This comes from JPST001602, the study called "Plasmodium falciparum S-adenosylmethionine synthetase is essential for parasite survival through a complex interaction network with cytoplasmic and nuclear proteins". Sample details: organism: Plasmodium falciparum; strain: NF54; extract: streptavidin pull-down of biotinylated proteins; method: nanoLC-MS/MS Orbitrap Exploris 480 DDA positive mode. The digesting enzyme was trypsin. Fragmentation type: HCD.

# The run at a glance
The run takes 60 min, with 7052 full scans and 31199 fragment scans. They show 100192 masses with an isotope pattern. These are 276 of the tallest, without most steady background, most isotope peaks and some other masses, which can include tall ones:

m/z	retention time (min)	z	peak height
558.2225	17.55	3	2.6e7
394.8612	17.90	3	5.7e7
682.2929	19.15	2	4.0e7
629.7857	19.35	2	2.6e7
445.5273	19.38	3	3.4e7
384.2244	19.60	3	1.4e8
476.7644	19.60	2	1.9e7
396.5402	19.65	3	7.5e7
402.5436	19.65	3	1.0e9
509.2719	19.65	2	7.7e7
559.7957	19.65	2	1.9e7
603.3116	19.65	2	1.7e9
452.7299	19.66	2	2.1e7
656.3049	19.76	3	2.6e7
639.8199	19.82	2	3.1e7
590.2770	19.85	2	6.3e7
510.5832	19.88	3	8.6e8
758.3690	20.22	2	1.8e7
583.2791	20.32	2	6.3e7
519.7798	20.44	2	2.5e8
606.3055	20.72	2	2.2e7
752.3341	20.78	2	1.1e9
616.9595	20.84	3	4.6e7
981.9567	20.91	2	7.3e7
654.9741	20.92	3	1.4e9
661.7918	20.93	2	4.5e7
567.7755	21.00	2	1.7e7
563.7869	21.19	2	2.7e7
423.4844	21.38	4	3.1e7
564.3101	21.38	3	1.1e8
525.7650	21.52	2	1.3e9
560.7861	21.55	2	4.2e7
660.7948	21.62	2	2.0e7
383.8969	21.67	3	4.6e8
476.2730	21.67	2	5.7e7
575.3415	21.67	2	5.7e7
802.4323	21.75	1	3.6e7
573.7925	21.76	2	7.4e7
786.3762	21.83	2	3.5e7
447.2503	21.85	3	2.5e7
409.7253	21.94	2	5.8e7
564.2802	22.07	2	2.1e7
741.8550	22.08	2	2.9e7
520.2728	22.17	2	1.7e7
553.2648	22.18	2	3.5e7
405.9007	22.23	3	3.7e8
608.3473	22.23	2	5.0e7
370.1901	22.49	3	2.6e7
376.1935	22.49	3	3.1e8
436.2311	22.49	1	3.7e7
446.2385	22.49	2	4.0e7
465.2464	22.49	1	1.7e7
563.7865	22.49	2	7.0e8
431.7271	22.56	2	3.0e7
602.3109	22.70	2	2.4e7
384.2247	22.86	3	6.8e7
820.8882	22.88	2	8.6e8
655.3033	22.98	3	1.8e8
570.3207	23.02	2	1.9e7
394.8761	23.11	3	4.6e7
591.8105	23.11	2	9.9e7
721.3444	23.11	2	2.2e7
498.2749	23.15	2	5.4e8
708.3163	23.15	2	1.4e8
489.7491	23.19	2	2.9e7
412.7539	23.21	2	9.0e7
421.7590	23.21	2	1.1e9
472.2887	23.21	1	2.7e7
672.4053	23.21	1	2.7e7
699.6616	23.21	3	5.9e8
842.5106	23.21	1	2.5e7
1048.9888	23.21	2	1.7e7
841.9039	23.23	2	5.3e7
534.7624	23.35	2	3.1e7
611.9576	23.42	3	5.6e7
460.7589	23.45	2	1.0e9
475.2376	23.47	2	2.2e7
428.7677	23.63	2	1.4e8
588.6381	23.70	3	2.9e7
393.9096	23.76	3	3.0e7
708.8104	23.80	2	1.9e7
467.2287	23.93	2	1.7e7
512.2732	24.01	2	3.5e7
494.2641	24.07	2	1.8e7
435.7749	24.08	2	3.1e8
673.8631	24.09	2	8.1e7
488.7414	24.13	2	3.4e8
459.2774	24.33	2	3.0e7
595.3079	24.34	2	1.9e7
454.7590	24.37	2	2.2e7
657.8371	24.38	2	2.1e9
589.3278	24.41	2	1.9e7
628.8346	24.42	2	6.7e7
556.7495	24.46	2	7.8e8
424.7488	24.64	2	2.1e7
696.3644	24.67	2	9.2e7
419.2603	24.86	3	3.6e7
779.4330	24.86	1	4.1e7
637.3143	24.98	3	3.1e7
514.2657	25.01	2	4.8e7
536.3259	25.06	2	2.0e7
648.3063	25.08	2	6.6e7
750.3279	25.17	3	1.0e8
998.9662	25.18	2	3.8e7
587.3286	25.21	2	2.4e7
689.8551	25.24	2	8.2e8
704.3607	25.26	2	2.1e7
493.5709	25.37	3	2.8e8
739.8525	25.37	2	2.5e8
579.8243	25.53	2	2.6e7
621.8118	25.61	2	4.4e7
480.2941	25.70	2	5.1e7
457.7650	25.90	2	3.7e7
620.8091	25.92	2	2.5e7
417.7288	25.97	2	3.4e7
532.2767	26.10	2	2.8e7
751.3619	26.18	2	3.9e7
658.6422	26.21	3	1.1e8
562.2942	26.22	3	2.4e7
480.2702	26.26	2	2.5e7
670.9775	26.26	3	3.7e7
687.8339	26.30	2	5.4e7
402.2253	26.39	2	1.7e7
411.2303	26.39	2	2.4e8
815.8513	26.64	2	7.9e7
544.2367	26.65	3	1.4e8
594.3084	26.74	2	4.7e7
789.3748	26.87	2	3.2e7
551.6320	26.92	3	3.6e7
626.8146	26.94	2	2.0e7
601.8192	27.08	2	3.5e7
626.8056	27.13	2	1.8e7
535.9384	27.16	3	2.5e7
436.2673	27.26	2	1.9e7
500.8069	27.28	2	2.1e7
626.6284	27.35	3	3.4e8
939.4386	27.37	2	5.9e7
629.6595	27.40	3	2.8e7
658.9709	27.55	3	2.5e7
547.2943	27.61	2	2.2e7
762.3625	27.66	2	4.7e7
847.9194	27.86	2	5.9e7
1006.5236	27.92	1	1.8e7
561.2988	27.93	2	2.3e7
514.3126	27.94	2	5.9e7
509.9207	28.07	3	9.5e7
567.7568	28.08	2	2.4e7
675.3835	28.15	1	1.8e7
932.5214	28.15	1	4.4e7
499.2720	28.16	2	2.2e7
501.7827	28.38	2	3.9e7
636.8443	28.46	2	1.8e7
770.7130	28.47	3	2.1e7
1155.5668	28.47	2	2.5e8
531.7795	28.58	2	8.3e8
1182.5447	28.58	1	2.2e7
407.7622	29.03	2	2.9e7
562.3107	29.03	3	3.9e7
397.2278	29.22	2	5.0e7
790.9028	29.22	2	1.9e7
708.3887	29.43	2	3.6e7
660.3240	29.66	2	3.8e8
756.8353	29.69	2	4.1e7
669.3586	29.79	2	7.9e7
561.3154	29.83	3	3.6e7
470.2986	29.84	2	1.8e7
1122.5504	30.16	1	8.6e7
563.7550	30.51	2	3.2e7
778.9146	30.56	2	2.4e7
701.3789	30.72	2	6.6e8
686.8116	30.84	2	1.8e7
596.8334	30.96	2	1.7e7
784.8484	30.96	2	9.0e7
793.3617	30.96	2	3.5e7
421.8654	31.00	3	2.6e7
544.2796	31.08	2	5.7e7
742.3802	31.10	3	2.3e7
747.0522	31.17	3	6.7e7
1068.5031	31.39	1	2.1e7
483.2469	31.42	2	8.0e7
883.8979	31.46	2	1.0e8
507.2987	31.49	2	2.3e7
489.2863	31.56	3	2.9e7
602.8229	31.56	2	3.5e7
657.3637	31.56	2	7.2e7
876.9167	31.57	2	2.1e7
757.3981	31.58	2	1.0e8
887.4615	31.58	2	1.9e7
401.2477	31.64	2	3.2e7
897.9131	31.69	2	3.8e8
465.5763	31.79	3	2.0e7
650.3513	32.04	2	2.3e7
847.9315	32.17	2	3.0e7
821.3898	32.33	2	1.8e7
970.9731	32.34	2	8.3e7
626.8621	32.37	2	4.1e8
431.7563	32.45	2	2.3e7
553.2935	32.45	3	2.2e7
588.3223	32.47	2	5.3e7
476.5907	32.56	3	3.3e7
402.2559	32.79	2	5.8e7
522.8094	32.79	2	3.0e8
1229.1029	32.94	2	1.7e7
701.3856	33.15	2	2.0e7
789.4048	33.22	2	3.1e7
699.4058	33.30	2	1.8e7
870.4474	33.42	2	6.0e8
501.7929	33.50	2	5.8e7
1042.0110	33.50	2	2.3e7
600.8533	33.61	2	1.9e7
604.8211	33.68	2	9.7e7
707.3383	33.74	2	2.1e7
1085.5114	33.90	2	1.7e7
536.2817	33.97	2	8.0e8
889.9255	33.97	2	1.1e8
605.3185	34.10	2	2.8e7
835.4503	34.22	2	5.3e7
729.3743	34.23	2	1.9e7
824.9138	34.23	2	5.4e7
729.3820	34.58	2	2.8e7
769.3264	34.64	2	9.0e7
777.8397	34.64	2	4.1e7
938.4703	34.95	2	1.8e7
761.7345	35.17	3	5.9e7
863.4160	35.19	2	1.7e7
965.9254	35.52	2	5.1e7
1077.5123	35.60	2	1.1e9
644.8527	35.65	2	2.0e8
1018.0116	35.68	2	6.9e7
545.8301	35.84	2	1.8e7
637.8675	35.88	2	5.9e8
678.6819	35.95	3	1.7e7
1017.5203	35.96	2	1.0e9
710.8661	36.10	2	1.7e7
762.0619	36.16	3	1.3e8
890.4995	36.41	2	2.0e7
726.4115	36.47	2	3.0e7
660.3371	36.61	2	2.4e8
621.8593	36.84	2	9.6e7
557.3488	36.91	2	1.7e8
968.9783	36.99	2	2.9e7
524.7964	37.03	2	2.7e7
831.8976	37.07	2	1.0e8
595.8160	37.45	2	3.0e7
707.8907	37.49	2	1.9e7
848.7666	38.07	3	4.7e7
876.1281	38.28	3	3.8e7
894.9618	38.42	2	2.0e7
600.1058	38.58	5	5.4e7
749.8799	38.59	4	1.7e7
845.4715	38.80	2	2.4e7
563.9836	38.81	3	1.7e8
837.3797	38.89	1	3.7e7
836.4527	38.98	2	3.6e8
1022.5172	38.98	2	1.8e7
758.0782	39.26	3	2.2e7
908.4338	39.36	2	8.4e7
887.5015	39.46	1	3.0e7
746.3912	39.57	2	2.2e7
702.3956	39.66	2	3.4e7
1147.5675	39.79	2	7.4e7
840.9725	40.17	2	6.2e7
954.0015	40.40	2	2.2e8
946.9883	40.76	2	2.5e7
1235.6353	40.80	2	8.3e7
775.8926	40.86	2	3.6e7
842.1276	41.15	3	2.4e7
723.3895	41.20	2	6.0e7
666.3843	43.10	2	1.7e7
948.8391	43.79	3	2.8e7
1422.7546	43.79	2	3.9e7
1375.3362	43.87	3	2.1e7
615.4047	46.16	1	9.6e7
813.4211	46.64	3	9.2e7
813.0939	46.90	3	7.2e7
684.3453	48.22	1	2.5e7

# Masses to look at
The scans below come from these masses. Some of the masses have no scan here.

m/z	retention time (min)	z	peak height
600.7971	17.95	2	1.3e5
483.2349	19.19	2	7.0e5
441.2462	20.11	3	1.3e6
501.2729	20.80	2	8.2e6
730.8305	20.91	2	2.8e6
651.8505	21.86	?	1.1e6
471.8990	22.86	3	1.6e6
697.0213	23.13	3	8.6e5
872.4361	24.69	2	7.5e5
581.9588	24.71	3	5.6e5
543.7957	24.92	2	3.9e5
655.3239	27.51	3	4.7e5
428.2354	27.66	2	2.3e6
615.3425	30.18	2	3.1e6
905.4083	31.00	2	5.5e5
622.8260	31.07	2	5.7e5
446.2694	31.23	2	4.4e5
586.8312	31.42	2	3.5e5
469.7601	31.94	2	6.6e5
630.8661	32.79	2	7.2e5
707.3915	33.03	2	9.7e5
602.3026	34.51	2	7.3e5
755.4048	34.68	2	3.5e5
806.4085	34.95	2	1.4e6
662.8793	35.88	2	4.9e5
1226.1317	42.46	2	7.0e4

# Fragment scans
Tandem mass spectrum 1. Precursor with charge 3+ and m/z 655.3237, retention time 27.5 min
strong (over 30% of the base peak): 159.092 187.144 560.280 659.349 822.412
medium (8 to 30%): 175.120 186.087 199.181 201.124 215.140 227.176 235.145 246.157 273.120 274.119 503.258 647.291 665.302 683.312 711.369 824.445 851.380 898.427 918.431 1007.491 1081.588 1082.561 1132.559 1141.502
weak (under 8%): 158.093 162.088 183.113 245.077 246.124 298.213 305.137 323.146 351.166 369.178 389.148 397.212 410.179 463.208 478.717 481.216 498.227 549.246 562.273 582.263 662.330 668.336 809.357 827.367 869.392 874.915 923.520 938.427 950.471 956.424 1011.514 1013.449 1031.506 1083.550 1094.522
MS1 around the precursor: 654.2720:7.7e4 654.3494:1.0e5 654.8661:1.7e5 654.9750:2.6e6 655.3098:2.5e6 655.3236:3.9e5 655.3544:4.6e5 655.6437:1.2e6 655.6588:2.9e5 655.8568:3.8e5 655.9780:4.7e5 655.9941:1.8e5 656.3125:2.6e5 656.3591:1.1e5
Fragment annotation: none made
Potential peptides: none found
Several fragments fit a peptide of similar m/z: NAHSATTWSGQYVGGAEAR, charge 3, m/z 654.97; its peaks: 175.120 y1, 186.087 b2, 246.157 y2, 323.146 b3, 410.179 b4, 481.216 b5, 503.258 y5, 560.280 y6, 582.263 b6, 659.349 y7, 683.312 b7, 822.412 y8, 869.392 b8, 950.471 y9, 956.424 b9, 1007.491 y10, 1013.449 b10, 1094.522 y11, 1141.502 b11

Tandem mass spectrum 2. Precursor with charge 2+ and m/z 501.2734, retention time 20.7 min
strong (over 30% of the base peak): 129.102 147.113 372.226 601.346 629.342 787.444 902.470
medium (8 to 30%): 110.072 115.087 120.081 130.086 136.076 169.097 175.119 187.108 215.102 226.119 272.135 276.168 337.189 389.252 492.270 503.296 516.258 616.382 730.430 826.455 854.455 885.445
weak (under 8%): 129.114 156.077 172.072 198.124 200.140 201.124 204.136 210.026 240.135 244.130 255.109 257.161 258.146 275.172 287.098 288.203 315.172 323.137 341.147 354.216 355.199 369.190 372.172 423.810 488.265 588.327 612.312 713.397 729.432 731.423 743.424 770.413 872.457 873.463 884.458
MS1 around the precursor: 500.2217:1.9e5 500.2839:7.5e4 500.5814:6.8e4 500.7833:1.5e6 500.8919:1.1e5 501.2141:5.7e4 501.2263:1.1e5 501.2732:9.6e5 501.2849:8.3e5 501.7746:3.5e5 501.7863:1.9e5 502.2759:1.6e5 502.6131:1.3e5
Fragment annotation: 175.119 y1 +R, 276.168 y2 +T, 389.252 y3 +L, 503.296 y4 +N, 616.382 y5 +L, 730.430 y6 +N, 787.444 y7 +G, 902.470 y8 +D, 215.102 b2 +VD, 372.226 y3-17, 713.397 y6-17, 770.413 y7-17, 884.458 y8-18, 885.445 y8-17, 187.108 a2, 244.130 a3, 492.270 precursor-18(2+), 287.098 DGN internal, 129.114 immonium R
Potential peptides:
#1 VDGNLNLTR	99%
Further peaks fit a co-eluting peptide: RDPFLPQK, charge 2, m/z 500.78; its peaks: 147.113 y1, 272.135 b2, 275.172 y2, 369.190 b3, 516.258 b4, 629.342 b5, 729.432 y6, 854.455 b7

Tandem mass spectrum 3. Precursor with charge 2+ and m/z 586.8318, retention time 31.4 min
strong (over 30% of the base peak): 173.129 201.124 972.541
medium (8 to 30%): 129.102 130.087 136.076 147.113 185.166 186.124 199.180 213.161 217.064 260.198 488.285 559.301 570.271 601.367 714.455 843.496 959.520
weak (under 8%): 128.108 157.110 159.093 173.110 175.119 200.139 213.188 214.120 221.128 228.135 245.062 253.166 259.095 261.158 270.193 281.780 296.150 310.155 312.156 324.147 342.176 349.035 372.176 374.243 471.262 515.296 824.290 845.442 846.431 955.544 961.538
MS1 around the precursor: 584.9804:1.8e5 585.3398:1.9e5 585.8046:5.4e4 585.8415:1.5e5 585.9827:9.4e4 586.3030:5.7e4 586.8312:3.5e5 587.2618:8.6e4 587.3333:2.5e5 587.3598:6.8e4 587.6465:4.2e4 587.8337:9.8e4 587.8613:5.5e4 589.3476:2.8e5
Fragment annotation: 147.113 y1 +K, 260.198 y2 +L, 374.243 y3 +N, 488.285 y4 +N, 601.367 y5 +I, 714.455 y6 +L, 843.496 y7 +E, 972.541 y8 +E, 201.124 b2 +TV, 129.102 y1-18, 130.087 y1-17, 471.262 y4-17, 312.156 b3-18, 173.129 a2, 200.139 IN-28 internal, 228.135 IN internal, 259.095 EE internal, 342.176 INN internal, 372.176 EEL internal
Potential peptides:
#1 TVEELINNLK	99%

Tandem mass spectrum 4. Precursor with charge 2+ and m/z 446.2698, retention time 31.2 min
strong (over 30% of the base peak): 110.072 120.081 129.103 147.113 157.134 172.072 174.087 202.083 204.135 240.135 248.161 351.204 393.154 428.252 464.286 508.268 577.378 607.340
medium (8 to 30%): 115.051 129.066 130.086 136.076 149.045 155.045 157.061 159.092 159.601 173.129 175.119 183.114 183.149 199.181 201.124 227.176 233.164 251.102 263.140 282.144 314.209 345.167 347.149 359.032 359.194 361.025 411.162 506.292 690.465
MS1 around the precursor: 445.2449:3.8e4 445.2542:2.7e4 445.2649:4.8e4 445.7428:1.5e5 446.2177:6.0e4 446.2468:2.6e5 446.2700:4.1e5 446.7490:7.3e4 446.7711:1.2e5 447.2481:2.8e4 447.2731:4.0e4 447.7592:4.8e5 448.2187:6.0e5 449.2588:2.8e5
Fragment annotation: 147.113 y1 +K, 204.135 y2 +G, 351.204 y3 +F, 464.286 y4 +L, 577.378 y5 +I, 202.083 b2 +NS, 428.252 b4 +II, 129.103 y1-18, 130.086 y1-17, 174.087 a2, 314.209 SII internal, 120.081 immonium F
Potential peptides:
#1 NSIILFGK	99%

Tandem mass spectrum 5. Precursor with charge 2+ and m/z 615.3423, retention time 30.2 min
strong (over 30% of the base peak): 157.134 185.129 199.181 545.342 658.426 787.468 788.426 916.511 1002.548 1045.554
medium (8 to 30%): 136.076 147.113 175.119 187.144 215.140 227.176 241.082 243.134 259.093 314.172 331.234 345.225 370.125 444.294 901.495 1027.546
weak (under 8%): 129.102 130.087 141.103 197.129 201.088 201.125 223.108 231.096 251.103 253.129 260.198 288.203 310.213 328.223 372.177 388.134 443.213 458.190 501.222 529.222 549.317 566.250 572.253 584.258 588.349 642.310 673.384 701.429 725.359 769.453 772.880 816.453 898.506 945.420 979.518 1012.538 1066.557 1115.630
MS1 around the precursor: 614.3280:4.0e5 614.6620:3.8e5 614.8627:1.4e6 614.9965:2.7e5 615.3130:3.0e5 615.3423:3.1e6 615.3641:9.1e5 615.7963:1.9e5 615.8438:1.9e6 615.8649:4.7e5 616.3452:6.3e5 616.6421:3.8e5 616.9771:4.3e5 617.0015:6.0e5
Fragment annotation: 175.119 y1 +R, 288.203 y2 +L, 345.225 y3 +G, 444.294 y4 +V, 545.342 y5 +T, 658.426 y6 +I, 787.468 y7 +E, 916.511 y8 +E, 1045.554 y9 +E, 185.129 b2 +AL, 314.172 b3 +E, 443.213 b4 +E, 572.253 b5 +E, 769.453 y7-18, 898.506 y8-18, 1027.546 y9-18, 157.134 a2, 187.144 IT-28 internal, 197.129 IT-18 internal, 201.125 TV internal, 215.140 IT internal, 231.096 EE-28 internal, 241.082 EE-18 internal, 243.134 LE internal, 259.093 EE internal, 370.125 EEE-18 internal, 372.177 LEE internal, 388.134 EEE internal, 501.222 LEEE internal
Potential peptides:
#1 ALEEEITVGLR	99%
Further peaks fit a co-eluting peptide: YSYDLSNVIR, charge 2, m/z 615.31; its peaks: 251.103 b2, 588.349 y5, 701.429 y6, 816.453 y7, 979.518 y8, 1066.557 y9

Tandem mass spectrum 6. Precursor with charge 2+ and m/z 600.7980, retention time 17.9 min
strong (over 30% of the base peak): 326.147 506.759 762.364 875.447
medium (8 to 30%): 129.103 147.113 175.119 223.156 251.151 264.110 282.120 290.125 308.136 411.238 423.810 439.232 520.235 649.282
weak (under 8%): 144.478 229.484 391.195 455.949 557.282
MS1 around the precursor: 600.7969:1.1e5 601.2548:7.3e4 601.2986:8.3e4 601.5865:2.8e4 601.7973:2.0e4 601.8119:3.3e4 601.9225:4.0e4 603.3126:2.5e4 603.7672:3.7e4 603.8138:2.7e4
Fragment annotation: 175.119 y1 +R, 391.195 y3 +SE, 520.235 y4 +E, 649.282 y5 +E, 762.364 y6 +L, 875.447 y7 +I, 506.759 y8(2+) +H, 557.282 y9(2+) +T, 326.147 b3 +STH, 439.232 b4 +I, 308.136 b3-18, 411.238 a4, 223.156 HI-28 internal, 251.151 HI internal
Potential peptides:
#1 STHILEESER	99%

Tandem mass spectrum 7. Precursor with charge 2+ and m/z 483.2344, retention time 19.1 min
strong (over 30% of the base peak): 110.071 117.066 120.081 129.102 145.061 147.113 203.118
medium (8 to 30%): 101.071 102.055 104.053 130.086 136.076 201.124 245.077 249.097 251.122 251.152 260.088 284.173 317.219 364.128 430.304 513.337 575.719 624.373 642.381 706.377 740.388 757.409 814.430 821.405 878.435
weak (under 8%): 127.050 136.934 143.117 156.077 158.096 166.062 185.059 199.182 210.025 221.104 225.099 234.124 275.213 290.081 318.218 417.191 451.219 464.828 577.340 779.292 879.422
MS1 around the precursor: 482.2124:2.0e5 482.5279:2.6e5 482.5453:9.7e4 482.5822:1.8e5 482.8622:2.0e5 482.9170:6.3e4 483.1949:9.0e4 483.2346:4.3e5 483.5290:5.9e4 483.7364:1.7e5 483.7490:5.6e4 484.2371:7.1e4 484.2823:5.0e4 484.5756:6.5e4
Fragment annotation: 147.113 y1 +K, 317.219 y3 +GL, 430.304 y4 +I, 577.340 y5 +M[Oxidation], 706.377 y6 +E, 821.405 y7 +D, 878.435 y8 +G, 145.061 b2 +SG, 260.088 b3 +D, 129.102 y1-18, 130.086 y1-17, 513.337 y5-64, 642.381 y6-64, 757.409 y7-64, 814.430 y8-64, 127.050 b2-18, 117.066 a2, 102.055 immonium E, 104.053 immonium M
Potential peptides:
#1 SGDEM[Oxidation]IGLK	99%

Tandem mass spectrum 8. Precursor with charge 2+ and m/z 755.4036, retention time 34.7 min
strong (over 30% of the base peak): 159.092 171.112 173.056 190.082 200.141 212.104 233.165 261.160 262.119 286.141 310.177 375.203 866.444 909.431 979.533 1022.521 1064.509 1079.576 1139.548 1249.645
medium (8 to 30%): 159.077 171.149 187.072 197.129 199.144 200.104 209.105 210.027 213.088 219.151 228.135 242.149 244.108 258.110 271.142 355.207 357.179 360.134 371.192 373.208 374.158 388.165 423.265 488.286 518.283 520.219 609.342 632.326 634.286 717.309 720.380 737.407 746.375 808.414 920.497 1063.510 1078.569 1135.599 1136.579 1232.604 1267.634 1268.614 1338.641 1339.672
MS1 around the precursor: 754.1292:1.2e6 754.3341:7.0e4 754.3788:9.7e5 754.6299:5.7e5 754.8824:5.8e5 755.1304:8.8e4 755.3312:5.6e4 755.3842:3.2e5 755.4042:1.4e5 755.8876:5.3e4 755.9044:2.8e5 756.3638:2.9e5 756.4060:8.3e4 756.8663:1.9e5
Fragment annotation: 518.283 y4, 632.326 y5 +N, 746.375 y6 +N, 909.431 y7 +Y, 1022.521 y8 +L, 1135.599 y9 +I, 1249.645 y10 +N, 261.160 b2 +IF, 375.203 b3 +N, 488.286 b4 +I, 233.165 a2, 357.179 NEI internal
Potential peptides:
#1 IFNILYNNEIEK	99%

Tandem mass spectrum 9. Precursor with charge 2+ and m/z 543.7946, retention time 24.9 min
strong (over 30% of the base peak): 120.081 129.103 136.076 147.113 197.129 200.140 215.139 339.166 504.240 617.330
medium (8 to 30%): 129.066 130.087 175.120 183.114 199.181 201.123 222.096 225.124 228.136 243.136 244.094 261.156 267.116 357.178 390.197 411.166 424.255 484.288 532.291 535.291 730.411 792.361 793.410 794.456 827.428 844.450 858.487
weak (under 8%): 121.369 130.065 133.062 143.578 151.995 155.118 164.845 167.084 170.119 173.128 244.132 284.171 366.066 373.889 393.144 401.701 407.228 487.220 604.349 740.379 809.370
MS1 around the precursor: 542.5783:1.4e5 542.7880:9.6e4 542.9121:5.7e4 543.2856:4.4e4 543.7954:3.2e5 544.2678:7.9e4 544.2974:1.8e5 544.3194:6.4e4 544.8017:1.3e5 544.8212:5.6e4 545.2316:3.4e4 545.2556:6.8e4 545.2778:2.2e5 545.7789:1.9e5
Fragment annotation: 147.113 y1 +K, 261.156 y2 +N, 390.197 y3 +E, 504.240 y4 +N, 617.330 y5 +L, 730.411 y6 +I, 844.450 y7 +N, 243.136 b2 +EI, 357.178 b3 +N, 129.103 y1-18, 130.087 y1-17, 244.132 y2-17, 487.220 y4-17, 827.428 y7-17, 225.124 b2-18, 339.166 b3-18, 215.139 a2, 200.140 IN-28 internal, 228.136 IN internal, 244.094 NE internal
Potential peptides:
#1 EINILNENK	99%

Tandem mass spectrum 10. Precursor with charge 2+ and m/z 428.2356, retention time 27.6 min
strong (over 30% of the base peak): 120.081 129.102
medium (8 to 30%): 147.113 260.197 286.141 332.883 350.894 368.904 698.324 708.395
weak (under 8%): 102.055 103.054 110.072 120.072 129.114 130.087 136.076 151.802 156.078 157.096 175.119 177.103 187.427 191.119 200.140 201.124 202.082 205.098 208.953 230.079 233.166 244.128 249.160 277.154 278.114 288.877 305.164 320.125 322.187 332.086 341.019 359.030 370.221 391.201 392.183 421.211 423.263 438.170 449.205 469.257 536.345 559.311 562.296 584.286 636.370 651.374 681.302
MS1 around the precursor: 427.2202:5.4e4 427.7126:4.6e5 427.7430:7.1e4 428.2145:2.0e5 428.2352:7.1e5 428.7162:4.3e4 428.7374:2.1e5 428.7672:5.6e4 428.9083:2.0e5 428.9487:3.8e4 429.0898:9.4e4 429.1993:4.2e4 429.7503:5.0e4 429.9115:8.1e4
Fragment annotation: 147.113 y1 +K, 260.197 y2 +I, 423.263 y3 +Y, 536.345 y4 +L, 651.374 y5 +D, 708.395 y6 +G, 205.098 b2 +FG, 320.125 b3 +D, 129.102 y1-18, 130.087 y1-17, 177.103 a2, 249.160 LY-28 internal, 277.154 LY internal, 286.141 GDL internal, 392.183 DLY internal, 449.205 GDLY internal, 120.081 immonium F, 136.076 immonium Y
Potential peptides:
#1 FGDLYIK	99%

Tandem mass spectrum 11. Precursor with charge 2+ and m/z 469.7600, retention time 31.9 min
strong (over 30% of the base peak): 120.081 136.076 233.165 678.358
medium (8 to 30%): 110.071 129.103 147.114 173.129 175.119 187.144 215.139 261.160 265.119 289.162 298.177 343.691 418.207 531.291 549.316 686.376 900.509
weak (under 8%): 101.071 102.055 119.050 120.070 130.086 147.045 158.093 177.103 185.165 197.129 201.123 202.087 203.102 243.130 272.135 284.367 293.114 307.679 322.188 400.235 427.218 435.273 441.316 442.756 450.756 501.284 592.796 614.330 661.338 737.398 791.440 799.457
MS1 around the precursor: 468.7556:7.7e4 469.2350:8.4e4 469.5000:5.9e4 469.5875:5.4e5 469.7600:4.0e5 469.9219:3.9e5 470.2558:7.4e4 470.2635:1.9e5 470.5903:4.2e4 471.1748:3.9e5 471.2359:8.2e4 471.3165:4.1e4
Fragment annotation: 175.119 y1 +R, 289.162 y2 +N, 418.207 y3 +E, 531.291 y4 +I, 678.358 y5 +F, 791.440 y6 +L, 261.160 b2 +FL, 158.093 y1-17, 272.135 y2-17, 233.165 a2, 102.055 immonium E, 120.081 immonium F
Potential peptides:
#1 FLFIENR	99%
Further peaks fit a co-eluting peptide: YEITTIHNLFR, charge 3, m/z 469.59; its peaks: 293.114 b2, 322.188 y2, 435.273 y3, 549.316 y4, 686.376 y5, 799.457 y6, 900.509 y7

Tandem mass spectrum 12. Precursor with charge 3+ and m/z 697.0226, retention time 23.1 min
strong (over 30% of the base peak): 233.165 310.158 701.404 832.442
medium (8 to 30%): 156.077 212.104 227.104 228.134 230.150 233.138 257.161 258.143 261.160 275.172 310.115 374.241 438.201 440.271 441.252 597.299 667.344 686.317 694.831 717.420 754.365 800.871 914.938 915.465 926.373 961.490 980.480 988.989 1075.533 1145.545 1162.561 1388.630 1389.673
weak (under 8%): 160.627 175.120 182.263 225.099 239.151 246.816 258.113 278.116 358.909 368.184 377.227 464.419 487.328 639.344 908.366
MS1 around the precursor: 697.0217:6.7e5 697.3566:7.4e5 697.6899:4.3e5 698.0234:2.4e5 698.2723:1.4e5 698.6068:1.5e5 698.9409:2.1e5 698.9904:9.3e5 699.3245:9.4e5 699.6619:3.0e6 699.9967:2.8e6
Fragment annotation: 275.172 y2 +QK, 374.241 y3 +V, 487.328 y4 +L, 717.420 y6 +TE, 832.442 y7 +D, 961.490 y8 +E, 1075.533 y9 +N, 1162.561 y10 +S, 1388.630 y12 +PE, 694.831 y12(2+), 914.938 y16(2+), 261.160 b2 +LF, 701.404 b6, 257.161 y2-18, 258.143 y2-17, 1145.545 y10-17, 686.317 y12-17(2+), 233.165 a2, 212.104 PN internal, 227.104 PE internal, 228.134 VQ internal, 230.150 TK internal, 438.201 PNPE internal
Potential peptides:
#1 LFTKPNPESNEDTELVQK	99%

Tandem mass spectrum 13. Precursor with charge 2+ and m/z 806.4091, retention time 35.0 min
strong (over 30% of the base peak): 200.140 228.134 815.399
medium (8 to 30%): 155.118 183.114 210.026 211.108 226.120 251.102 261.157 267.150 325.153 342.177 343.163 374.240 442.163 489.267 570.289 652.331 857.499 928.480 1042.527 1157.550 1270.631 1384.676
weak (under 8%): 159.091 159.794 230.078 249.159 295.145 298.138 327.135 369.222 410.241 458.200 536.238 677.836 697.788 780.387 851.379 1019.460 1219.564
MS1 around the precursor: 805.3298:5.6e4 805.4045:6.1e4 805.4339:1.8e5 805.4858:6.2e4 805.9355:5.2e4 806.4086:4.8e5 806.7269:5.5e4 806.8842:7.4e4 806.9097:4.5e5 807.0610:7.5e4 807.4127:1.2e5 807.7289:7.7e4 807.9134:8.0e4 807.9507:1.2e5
Fragment annotation: 261.157 y2 +NK, 374.240 y3 +L, 489.267 y4 +D, 652.331 y5 +Y, 815.399 y6 +Y, 928.480 y7 +I, 1042.527 y8 +N, 1157.550 y9 +D, 1270.631 y10 +I, 1384.676 y11 +N, 228.134 b2 +NL, 342.177 b3 +N, 570.289 b5 +ID, 211.108 b2-17, 325.153 b3-17, 780.387 b7-17, 200.140 a2, 230.078 DN internal, 327.135 YY internal, 343.163 NID internal, 442.163 YYD internal
Potential peptides:
#1 NLNIDNIYYDLNK	99%

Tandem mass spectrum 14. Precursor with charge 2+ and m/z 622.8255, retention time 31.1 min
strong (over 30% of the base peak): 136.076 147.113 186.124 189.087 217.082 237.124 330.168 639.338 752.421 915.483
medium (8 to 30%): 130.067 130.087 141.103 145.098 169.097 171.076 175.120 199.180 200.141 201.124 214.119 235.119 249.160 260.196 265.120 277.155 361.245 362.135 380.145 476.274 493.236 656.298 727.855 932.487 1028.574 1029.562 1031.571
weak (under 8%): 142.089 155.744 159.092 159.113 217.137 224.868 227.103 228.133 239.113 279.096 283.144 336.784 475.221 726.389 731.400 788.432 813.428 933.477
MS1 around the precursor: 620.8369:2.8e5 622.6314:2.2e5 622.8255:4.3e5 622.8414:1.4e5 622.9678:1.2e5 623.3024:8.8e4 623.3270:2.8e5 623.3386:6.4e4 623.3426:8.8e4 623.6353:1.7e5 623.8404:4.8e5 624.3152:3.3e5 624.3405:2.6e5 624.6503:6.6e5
Fragment annotation: 147.113 y1 +K, 260.196 y2 +L, 361.245 y3 +T, 476.274 y4 +D, 639.338 y5 +Y, 752.421 y6 +I, 915.483 y7 +Y, 1028.574 y8 +I, 217.082 b2 +TD, 330.168 b3 +I, 493.236 b4 +Y, 130.087 y1-17, 475.221 b4-18, 189.087 a2, 249.160 IY-28 internal, 277.155 IY internal, 279.096 YD internal, 362.135 YDT-18 internal, 380.145 YDT internal, 136.076 immonium Y
Potential peptides:
#1 TDIYIYDTLK	99%

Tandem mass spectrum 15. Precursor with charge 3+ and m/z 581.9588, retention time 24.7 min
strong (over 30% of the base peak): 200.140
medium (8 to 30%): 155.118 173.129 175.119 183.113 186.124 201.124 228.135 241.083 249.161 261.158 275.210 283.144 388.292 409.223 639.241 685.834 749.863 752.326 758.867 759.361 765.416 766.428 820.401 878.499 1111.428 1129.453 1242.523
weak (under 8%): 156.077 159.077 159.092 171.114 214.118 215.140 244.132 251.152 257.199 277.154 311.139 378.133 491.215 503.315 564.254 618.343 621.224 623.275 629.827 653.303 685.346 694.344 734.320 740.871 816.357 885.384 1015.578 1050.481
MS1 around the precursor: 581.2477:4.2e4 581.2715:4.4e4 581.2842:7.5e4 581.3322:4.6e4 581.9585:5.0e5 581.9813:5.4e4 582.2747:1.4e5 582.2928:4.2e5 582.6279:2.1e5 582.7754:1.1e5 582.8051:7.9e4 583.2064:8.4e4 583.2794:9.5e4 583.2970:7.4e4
Fragment annotation: 275.210 y2 +KK, 388.292 y3 +I, 503.315 y4 +D, 618.343 y5 +D, 765.416 y6 +F, 878.499 y7 +I, 629.827 y10(2+) +NEH, 694.344 y11(2+) +E, 758.867 y12(2+) +E, 228.135 b2 +NI, 257.199 y2-18, 685.346 y11-18(2+), 685.834 y11-17(2+), 749.863 y12-18(2+), 200.140 a2, 251.152 HI internal, 261.158 IF internal, 491.215 IFDD internal
Potential peptides:
#1 NIEENEHIFDDIKK	99%

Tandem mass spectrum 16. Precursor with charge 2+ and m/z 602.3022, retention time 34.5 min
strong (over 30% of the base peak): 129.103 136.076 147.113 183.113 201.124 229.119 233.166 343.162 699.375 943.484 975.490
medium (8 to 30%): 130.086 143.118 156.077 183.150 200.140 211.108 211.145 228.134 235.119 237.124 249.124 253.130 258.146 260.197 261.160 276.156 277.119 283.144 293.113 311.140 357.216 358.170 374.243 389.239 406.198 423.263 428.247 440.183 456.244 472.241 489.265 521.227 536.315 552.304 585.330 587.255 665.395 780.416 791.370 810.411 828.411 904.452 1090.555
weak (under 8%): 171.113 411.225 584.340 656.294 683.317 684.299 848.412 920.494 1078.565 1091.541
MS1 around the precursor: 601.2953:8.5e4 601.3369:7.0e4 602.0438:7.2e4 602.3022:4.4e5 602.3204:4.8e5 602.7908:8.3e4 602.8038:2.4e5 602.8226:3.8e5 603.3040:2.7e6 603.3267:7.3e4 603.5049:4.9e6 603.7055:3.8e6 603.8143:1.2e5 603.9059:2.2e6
Fragment annotation: 147.113 y1 +K, 276.156 y2 +E, 389.239 y3 +L, 536.315 y4 +F, 699.375 y5 +Y, 828.411 y6 +E, 975.490 y7 +F, 229.119 b2 +EV, 129.103 y1-18, 130.086 y1-17, 258.146 y2-18, 810.411 y6-18, 406.198 y6-17(2+), 211.108 b2-18, 358.170 b3-18, 201.124 a2, 440.183 FEY internal, 587.255 FEYF internal, 136.076 immonium Y
Potential peptides:
#1 EVFEYFLEK	99%
Further peaks fit a co-eluting peptide: LFYDIEYIK, charge 2, m/z 602.32; its peaks: 260.197 y2, 261.160 b2, 423.263 y3, 552.304 y4, 780.416 y6, 943.484 y7, 1090.555 y8

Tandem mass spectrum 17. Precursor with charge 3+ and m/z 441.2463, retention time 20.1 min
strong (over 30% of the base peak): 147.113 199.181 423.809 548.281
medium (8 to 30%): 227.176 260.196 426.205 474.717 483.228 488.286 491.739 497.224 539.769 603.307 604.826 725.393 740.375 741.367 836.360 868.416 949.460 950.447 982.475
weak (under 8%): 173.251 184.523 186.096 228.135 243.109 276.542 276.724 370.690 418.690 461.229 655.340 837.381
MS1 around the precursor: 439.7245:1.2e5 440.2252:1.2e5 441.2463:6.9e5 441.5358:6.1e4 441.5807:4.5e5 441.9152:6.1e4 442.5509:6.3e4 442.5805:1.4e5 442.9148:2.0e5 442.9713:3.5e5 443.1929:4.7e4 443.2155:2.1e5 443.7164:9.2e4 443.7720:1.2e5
Fragment annotation: 147.113 y1 +K, 260.196 y2 +I, 488.286 y4 +NN, 603.307 y5 +D, 740.375 y6 +H, 370.690 y6(2+), 868.416 y7 +Q, 982.475 y8 +N, 491.739 y8(2+), 548.281 y9(2+) +I, 604.826 y10(2+) +L, 227.176 b2 +LL, 426.205 y7-17(2+), 483.228 y8-17(2+), 539.769 y9-17(2+), 199.181 a2, 228.135 IN internal, 243.109 NQ internal
Potential peptides:
#1 LLINQHDNNIK	99%

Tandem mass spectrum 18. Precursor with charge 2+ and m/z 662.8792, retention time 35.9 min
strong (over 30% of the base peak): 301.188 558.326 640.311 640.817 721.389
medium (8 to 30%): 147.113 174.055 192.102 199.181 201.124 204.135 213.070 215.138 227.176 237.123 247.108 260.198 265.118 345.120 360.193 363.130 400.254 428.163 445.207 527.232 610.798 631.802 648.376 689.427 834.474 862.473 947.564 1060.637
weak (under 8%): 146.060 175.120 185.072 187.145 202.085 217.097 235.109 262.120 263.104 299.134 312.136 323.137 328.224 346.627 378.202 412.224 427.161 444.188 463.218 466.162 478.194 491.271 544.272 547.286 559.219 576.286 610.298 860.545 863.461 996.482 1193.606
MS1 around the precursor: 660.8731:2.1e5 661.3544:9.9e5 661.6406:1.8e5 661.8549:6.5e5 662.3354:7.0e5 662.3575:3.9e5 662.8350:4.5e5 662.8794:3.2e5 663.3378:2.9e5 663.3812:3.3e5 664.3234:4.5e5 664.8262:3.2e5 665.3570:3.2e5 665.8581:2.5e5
Fragment annotation: 147.113 y1 +K, 260.198 y2 +L, 558.326 y5 +PSN, 721.389 y6 +Y, 834.474 y7 +L, 947.564 y8 +L, 1060.637 y9 +L, 265.118 b2 +YT, 378.202 b3 +L, 247.108 b2-18, 360.193 b3-18, 237.123 a2, 299.134 PSN internal, 328.224 TLL internal
Potential peptides:
#1 YTLLLYPSNLK	99%

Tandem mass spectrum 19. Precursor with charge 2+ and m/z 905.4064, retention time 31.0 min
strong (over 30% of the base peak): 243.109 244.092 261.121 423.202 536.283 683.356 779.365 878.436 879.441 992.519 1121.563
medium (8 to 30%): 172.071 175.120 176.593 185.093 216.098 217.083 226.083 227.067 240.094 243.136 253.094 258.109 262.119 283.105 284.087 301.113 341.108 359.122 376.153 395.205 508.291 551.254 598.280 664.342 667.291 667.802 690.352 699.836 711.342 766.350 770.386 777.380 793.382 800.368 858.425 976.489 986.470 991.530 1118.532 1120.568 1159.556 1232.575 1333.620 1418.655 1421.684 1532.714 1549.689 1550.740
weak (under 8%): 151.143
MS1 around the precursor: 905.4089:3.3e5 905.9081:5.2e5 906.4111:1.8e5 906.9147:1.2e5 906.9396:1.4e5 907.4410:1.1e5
Fragment annotation: 261.121 y2 +QN, 376.153 y3 +D, 423.202 b4, 536.283 b5 +I, 683.356 b6 +F, 770.386 b7 +S, 1118.532 b10 +SFN, 1232.575 b11 +N, 1333.620 b12 +T, 1549.689 b14 +TD, 243.109 y2-18, 244.092 y2-17, 359.122 y3-17, 986.470 b9-18, 551.254 b10-17(2+), 766.350 b14-18(2+), 395.205 a4, 508.291 a5
Potential peptides:
#1 GIDHIFSSFNNTTDQN	99%

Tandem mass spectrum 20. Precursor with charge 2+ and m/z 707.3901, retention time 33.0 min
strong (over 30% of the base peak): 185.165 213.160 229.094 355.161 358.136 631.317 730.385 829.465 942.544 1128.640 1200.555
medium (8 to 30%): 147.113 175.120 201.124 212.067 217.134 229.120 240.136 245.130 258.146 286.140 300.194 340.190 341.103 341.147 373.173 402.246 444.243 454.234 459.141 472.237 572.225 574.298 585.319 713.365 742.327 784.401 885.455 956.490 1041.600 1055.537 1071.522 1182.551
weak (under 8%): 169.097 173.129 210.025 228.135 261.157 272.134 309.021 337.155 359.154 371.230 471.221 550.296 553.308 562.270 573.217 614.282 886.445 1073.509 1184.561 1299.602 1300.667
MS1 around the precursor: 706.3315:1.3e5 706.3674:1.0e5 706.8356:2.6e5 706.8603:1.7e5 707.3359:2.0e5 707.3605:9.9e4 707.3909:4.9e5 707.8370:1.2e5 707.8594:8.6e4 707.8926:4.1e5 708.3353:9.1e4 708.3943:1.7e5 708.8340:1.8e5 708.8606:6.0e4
Fragment annotation: 175.120 y1 +R, 402.246 y3 +IN, 574.298 y5 +GD, 631.317 y6 +G, 730.385 y7 +V, 829.465 y8 +V, 942.544 y9 +I, 1041.600 y10 +V, 1128.640 y11 +S, 286.140 b3 +DGI, 373.173 b4 +S, 472.237 b5 +V, 585.319 b6 +I, 272.134 y2-17, 614.282 y6-17, 713.365 y7-17, 355.161 b4-18, 454.234 b5-18, 258.146 a3, 444.243 a5, 173.129 IS-28 internal, 185.165 VI-28 internal, 201.124 IS internal, 213.160 VI internal, 228.135 IN internal, 229.120 DI internal, 300.194 ISV internal
Potential peptides:
#1 DGISVIVVGGDINR	99%

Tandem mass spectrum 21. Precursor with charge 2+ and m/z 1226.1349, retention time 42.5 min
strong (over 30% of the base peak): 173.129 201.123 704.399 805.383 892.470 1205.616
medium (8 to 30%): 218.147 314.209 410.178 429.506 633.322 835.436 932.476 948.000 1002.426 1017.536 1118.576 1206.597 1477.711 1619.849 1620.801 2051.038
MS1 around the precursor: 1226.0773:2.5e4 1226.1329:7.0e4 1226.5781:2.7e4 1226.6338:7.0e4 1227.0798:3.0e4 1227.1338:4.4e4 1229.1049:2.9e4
Fragment annotation: 218.147 y2 +AK, 704.399 y6, 835.436 y7 +M, 892.470 y8 +G, 1477.711 y13, 2051.038 y18, 201.123 b2 +TV, 314.209 b3 +I, 173.129 a2
Potential peptides:
#1 TVISPDTFIETNQIGMPIEFAK	90%

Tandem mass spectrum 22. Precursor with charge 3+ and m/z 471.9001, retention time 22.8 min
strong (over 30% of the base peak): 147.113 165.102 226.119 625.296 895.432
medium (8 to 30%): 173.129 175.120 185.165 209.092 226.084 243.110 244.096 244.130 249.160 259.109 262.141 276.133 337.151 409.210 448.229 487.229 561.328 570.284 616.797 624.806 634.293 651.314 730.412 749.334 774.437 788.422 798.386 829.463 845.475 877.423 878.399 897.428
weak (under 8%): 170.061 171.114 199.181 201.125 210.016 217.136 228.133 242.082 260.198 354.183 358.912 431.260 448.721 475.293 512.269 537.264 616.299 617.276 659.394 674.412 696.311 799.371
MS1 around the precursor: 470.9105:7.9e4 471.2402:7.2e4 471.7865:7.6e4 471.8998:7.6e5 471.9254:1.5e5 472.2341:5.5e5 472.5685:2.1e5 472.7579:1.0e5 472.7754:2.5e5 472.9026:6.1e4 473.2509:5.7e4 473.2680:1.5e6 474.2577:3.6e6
Fragment annotation: 147.113 y1 +K, 262.141 y2 +D, 409.210 y3 +F, 537.264 y4 +Q, 651.314 y5 +N, 798.386 y6 +F, 895.432 y7 +P, 512.269 y8(2+) +K, 276.133 b2 +FQ, 877.423 b7, 634.293 b10(2+) +QFD, 244.130 y2-18, 878.399 y7-17, 624.806 y10-18(2+), 259.109 b2-17, 625.296 b10-18(2+), 243.110 NQ internal, 244.096 QD internal, 487.229 PFNQ internal
Potential peptides:
#1 FQDKPFNQFDK	99%

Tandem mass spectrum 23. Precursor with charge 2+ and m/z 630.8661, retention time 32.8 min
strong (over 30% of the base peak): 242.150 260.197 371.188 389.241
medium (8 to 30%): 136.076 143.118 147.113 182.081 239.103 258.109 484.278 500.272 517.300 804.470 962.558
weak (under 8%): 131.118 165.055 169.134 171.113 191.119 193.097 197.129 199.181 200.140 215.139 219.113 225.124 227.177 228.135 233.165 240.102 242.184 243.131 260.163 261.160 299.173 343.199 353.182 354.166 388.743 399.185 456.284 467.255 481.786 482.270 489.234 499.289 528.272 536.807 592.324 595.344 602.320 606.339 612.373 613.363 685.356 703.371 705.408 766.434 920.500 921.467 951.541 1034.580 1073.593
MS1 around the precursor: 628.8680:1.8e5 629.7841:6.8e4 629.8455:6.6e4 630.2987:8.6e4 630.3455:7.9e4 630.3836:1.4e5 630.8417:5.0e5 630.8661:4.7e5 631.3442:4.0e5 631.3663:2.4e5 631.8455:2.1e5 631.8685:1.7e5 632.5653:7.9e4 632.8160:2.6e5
Fragment annotation: 147.113 y1 +K, 260.197 y2 +L, 766.434 y6, 962.558 y8 +PV, 481.786 y8(2+), 171.113 b2 +GL, 299.173 b3 +Q, 242.184 y2-18, 1073.593 y9-17, 536.807 y9-18(2+), 143.118 a2, 489.234 PVYE internal, 602.320 PVYEI internal, 703.371 PVYEIT internal, 136.076 immonium Y
Potential peptides:
#1 GLQPVYEITLK	98%

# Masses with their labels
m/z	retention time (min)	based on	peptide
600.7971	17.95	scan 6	STHILEESER
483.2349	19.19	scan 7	SGDEM[Oxidation]IGLK
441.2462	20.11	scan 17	LLINQHDNNIK
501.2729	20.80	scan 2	VDGNLNLTR
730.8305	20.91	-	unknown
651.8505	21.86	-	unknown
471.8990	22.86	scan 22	FQDKPFNQFDK
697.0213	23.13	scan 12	LFTKPNPESNEDTELVQK
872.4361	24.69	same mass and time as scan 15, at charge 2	NIEENEHIFDDIKK
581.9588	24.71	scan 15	NIEENEHIFDDIKK
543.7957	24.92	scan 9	EINILNENK
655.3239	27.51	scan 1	unknown
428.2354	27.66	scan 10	FGDLYIK
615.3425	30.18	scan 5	ALEEEITVGLR
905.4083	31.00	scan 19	GIDHIFSSFNNTTDQN
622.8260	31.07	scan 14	TDIYIYDTLK
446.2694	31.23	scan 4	NSIILFGK
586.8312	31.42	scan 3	TVEELINNLK
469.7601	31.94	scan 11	FLFIENR
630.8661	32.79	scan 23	GLQPVYEITLK
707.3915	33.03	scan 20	DGISVIVVGGDINR
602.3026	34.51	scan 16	EVFEYFLEK
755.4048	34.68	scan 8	IFNILYNNEIEK
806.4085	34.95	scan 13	NLNIDNIYYDLNK
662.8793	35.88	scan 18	YTLLLYPSNLK
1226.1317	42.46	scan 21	TVISPDTFIETNQIGMPIEFAK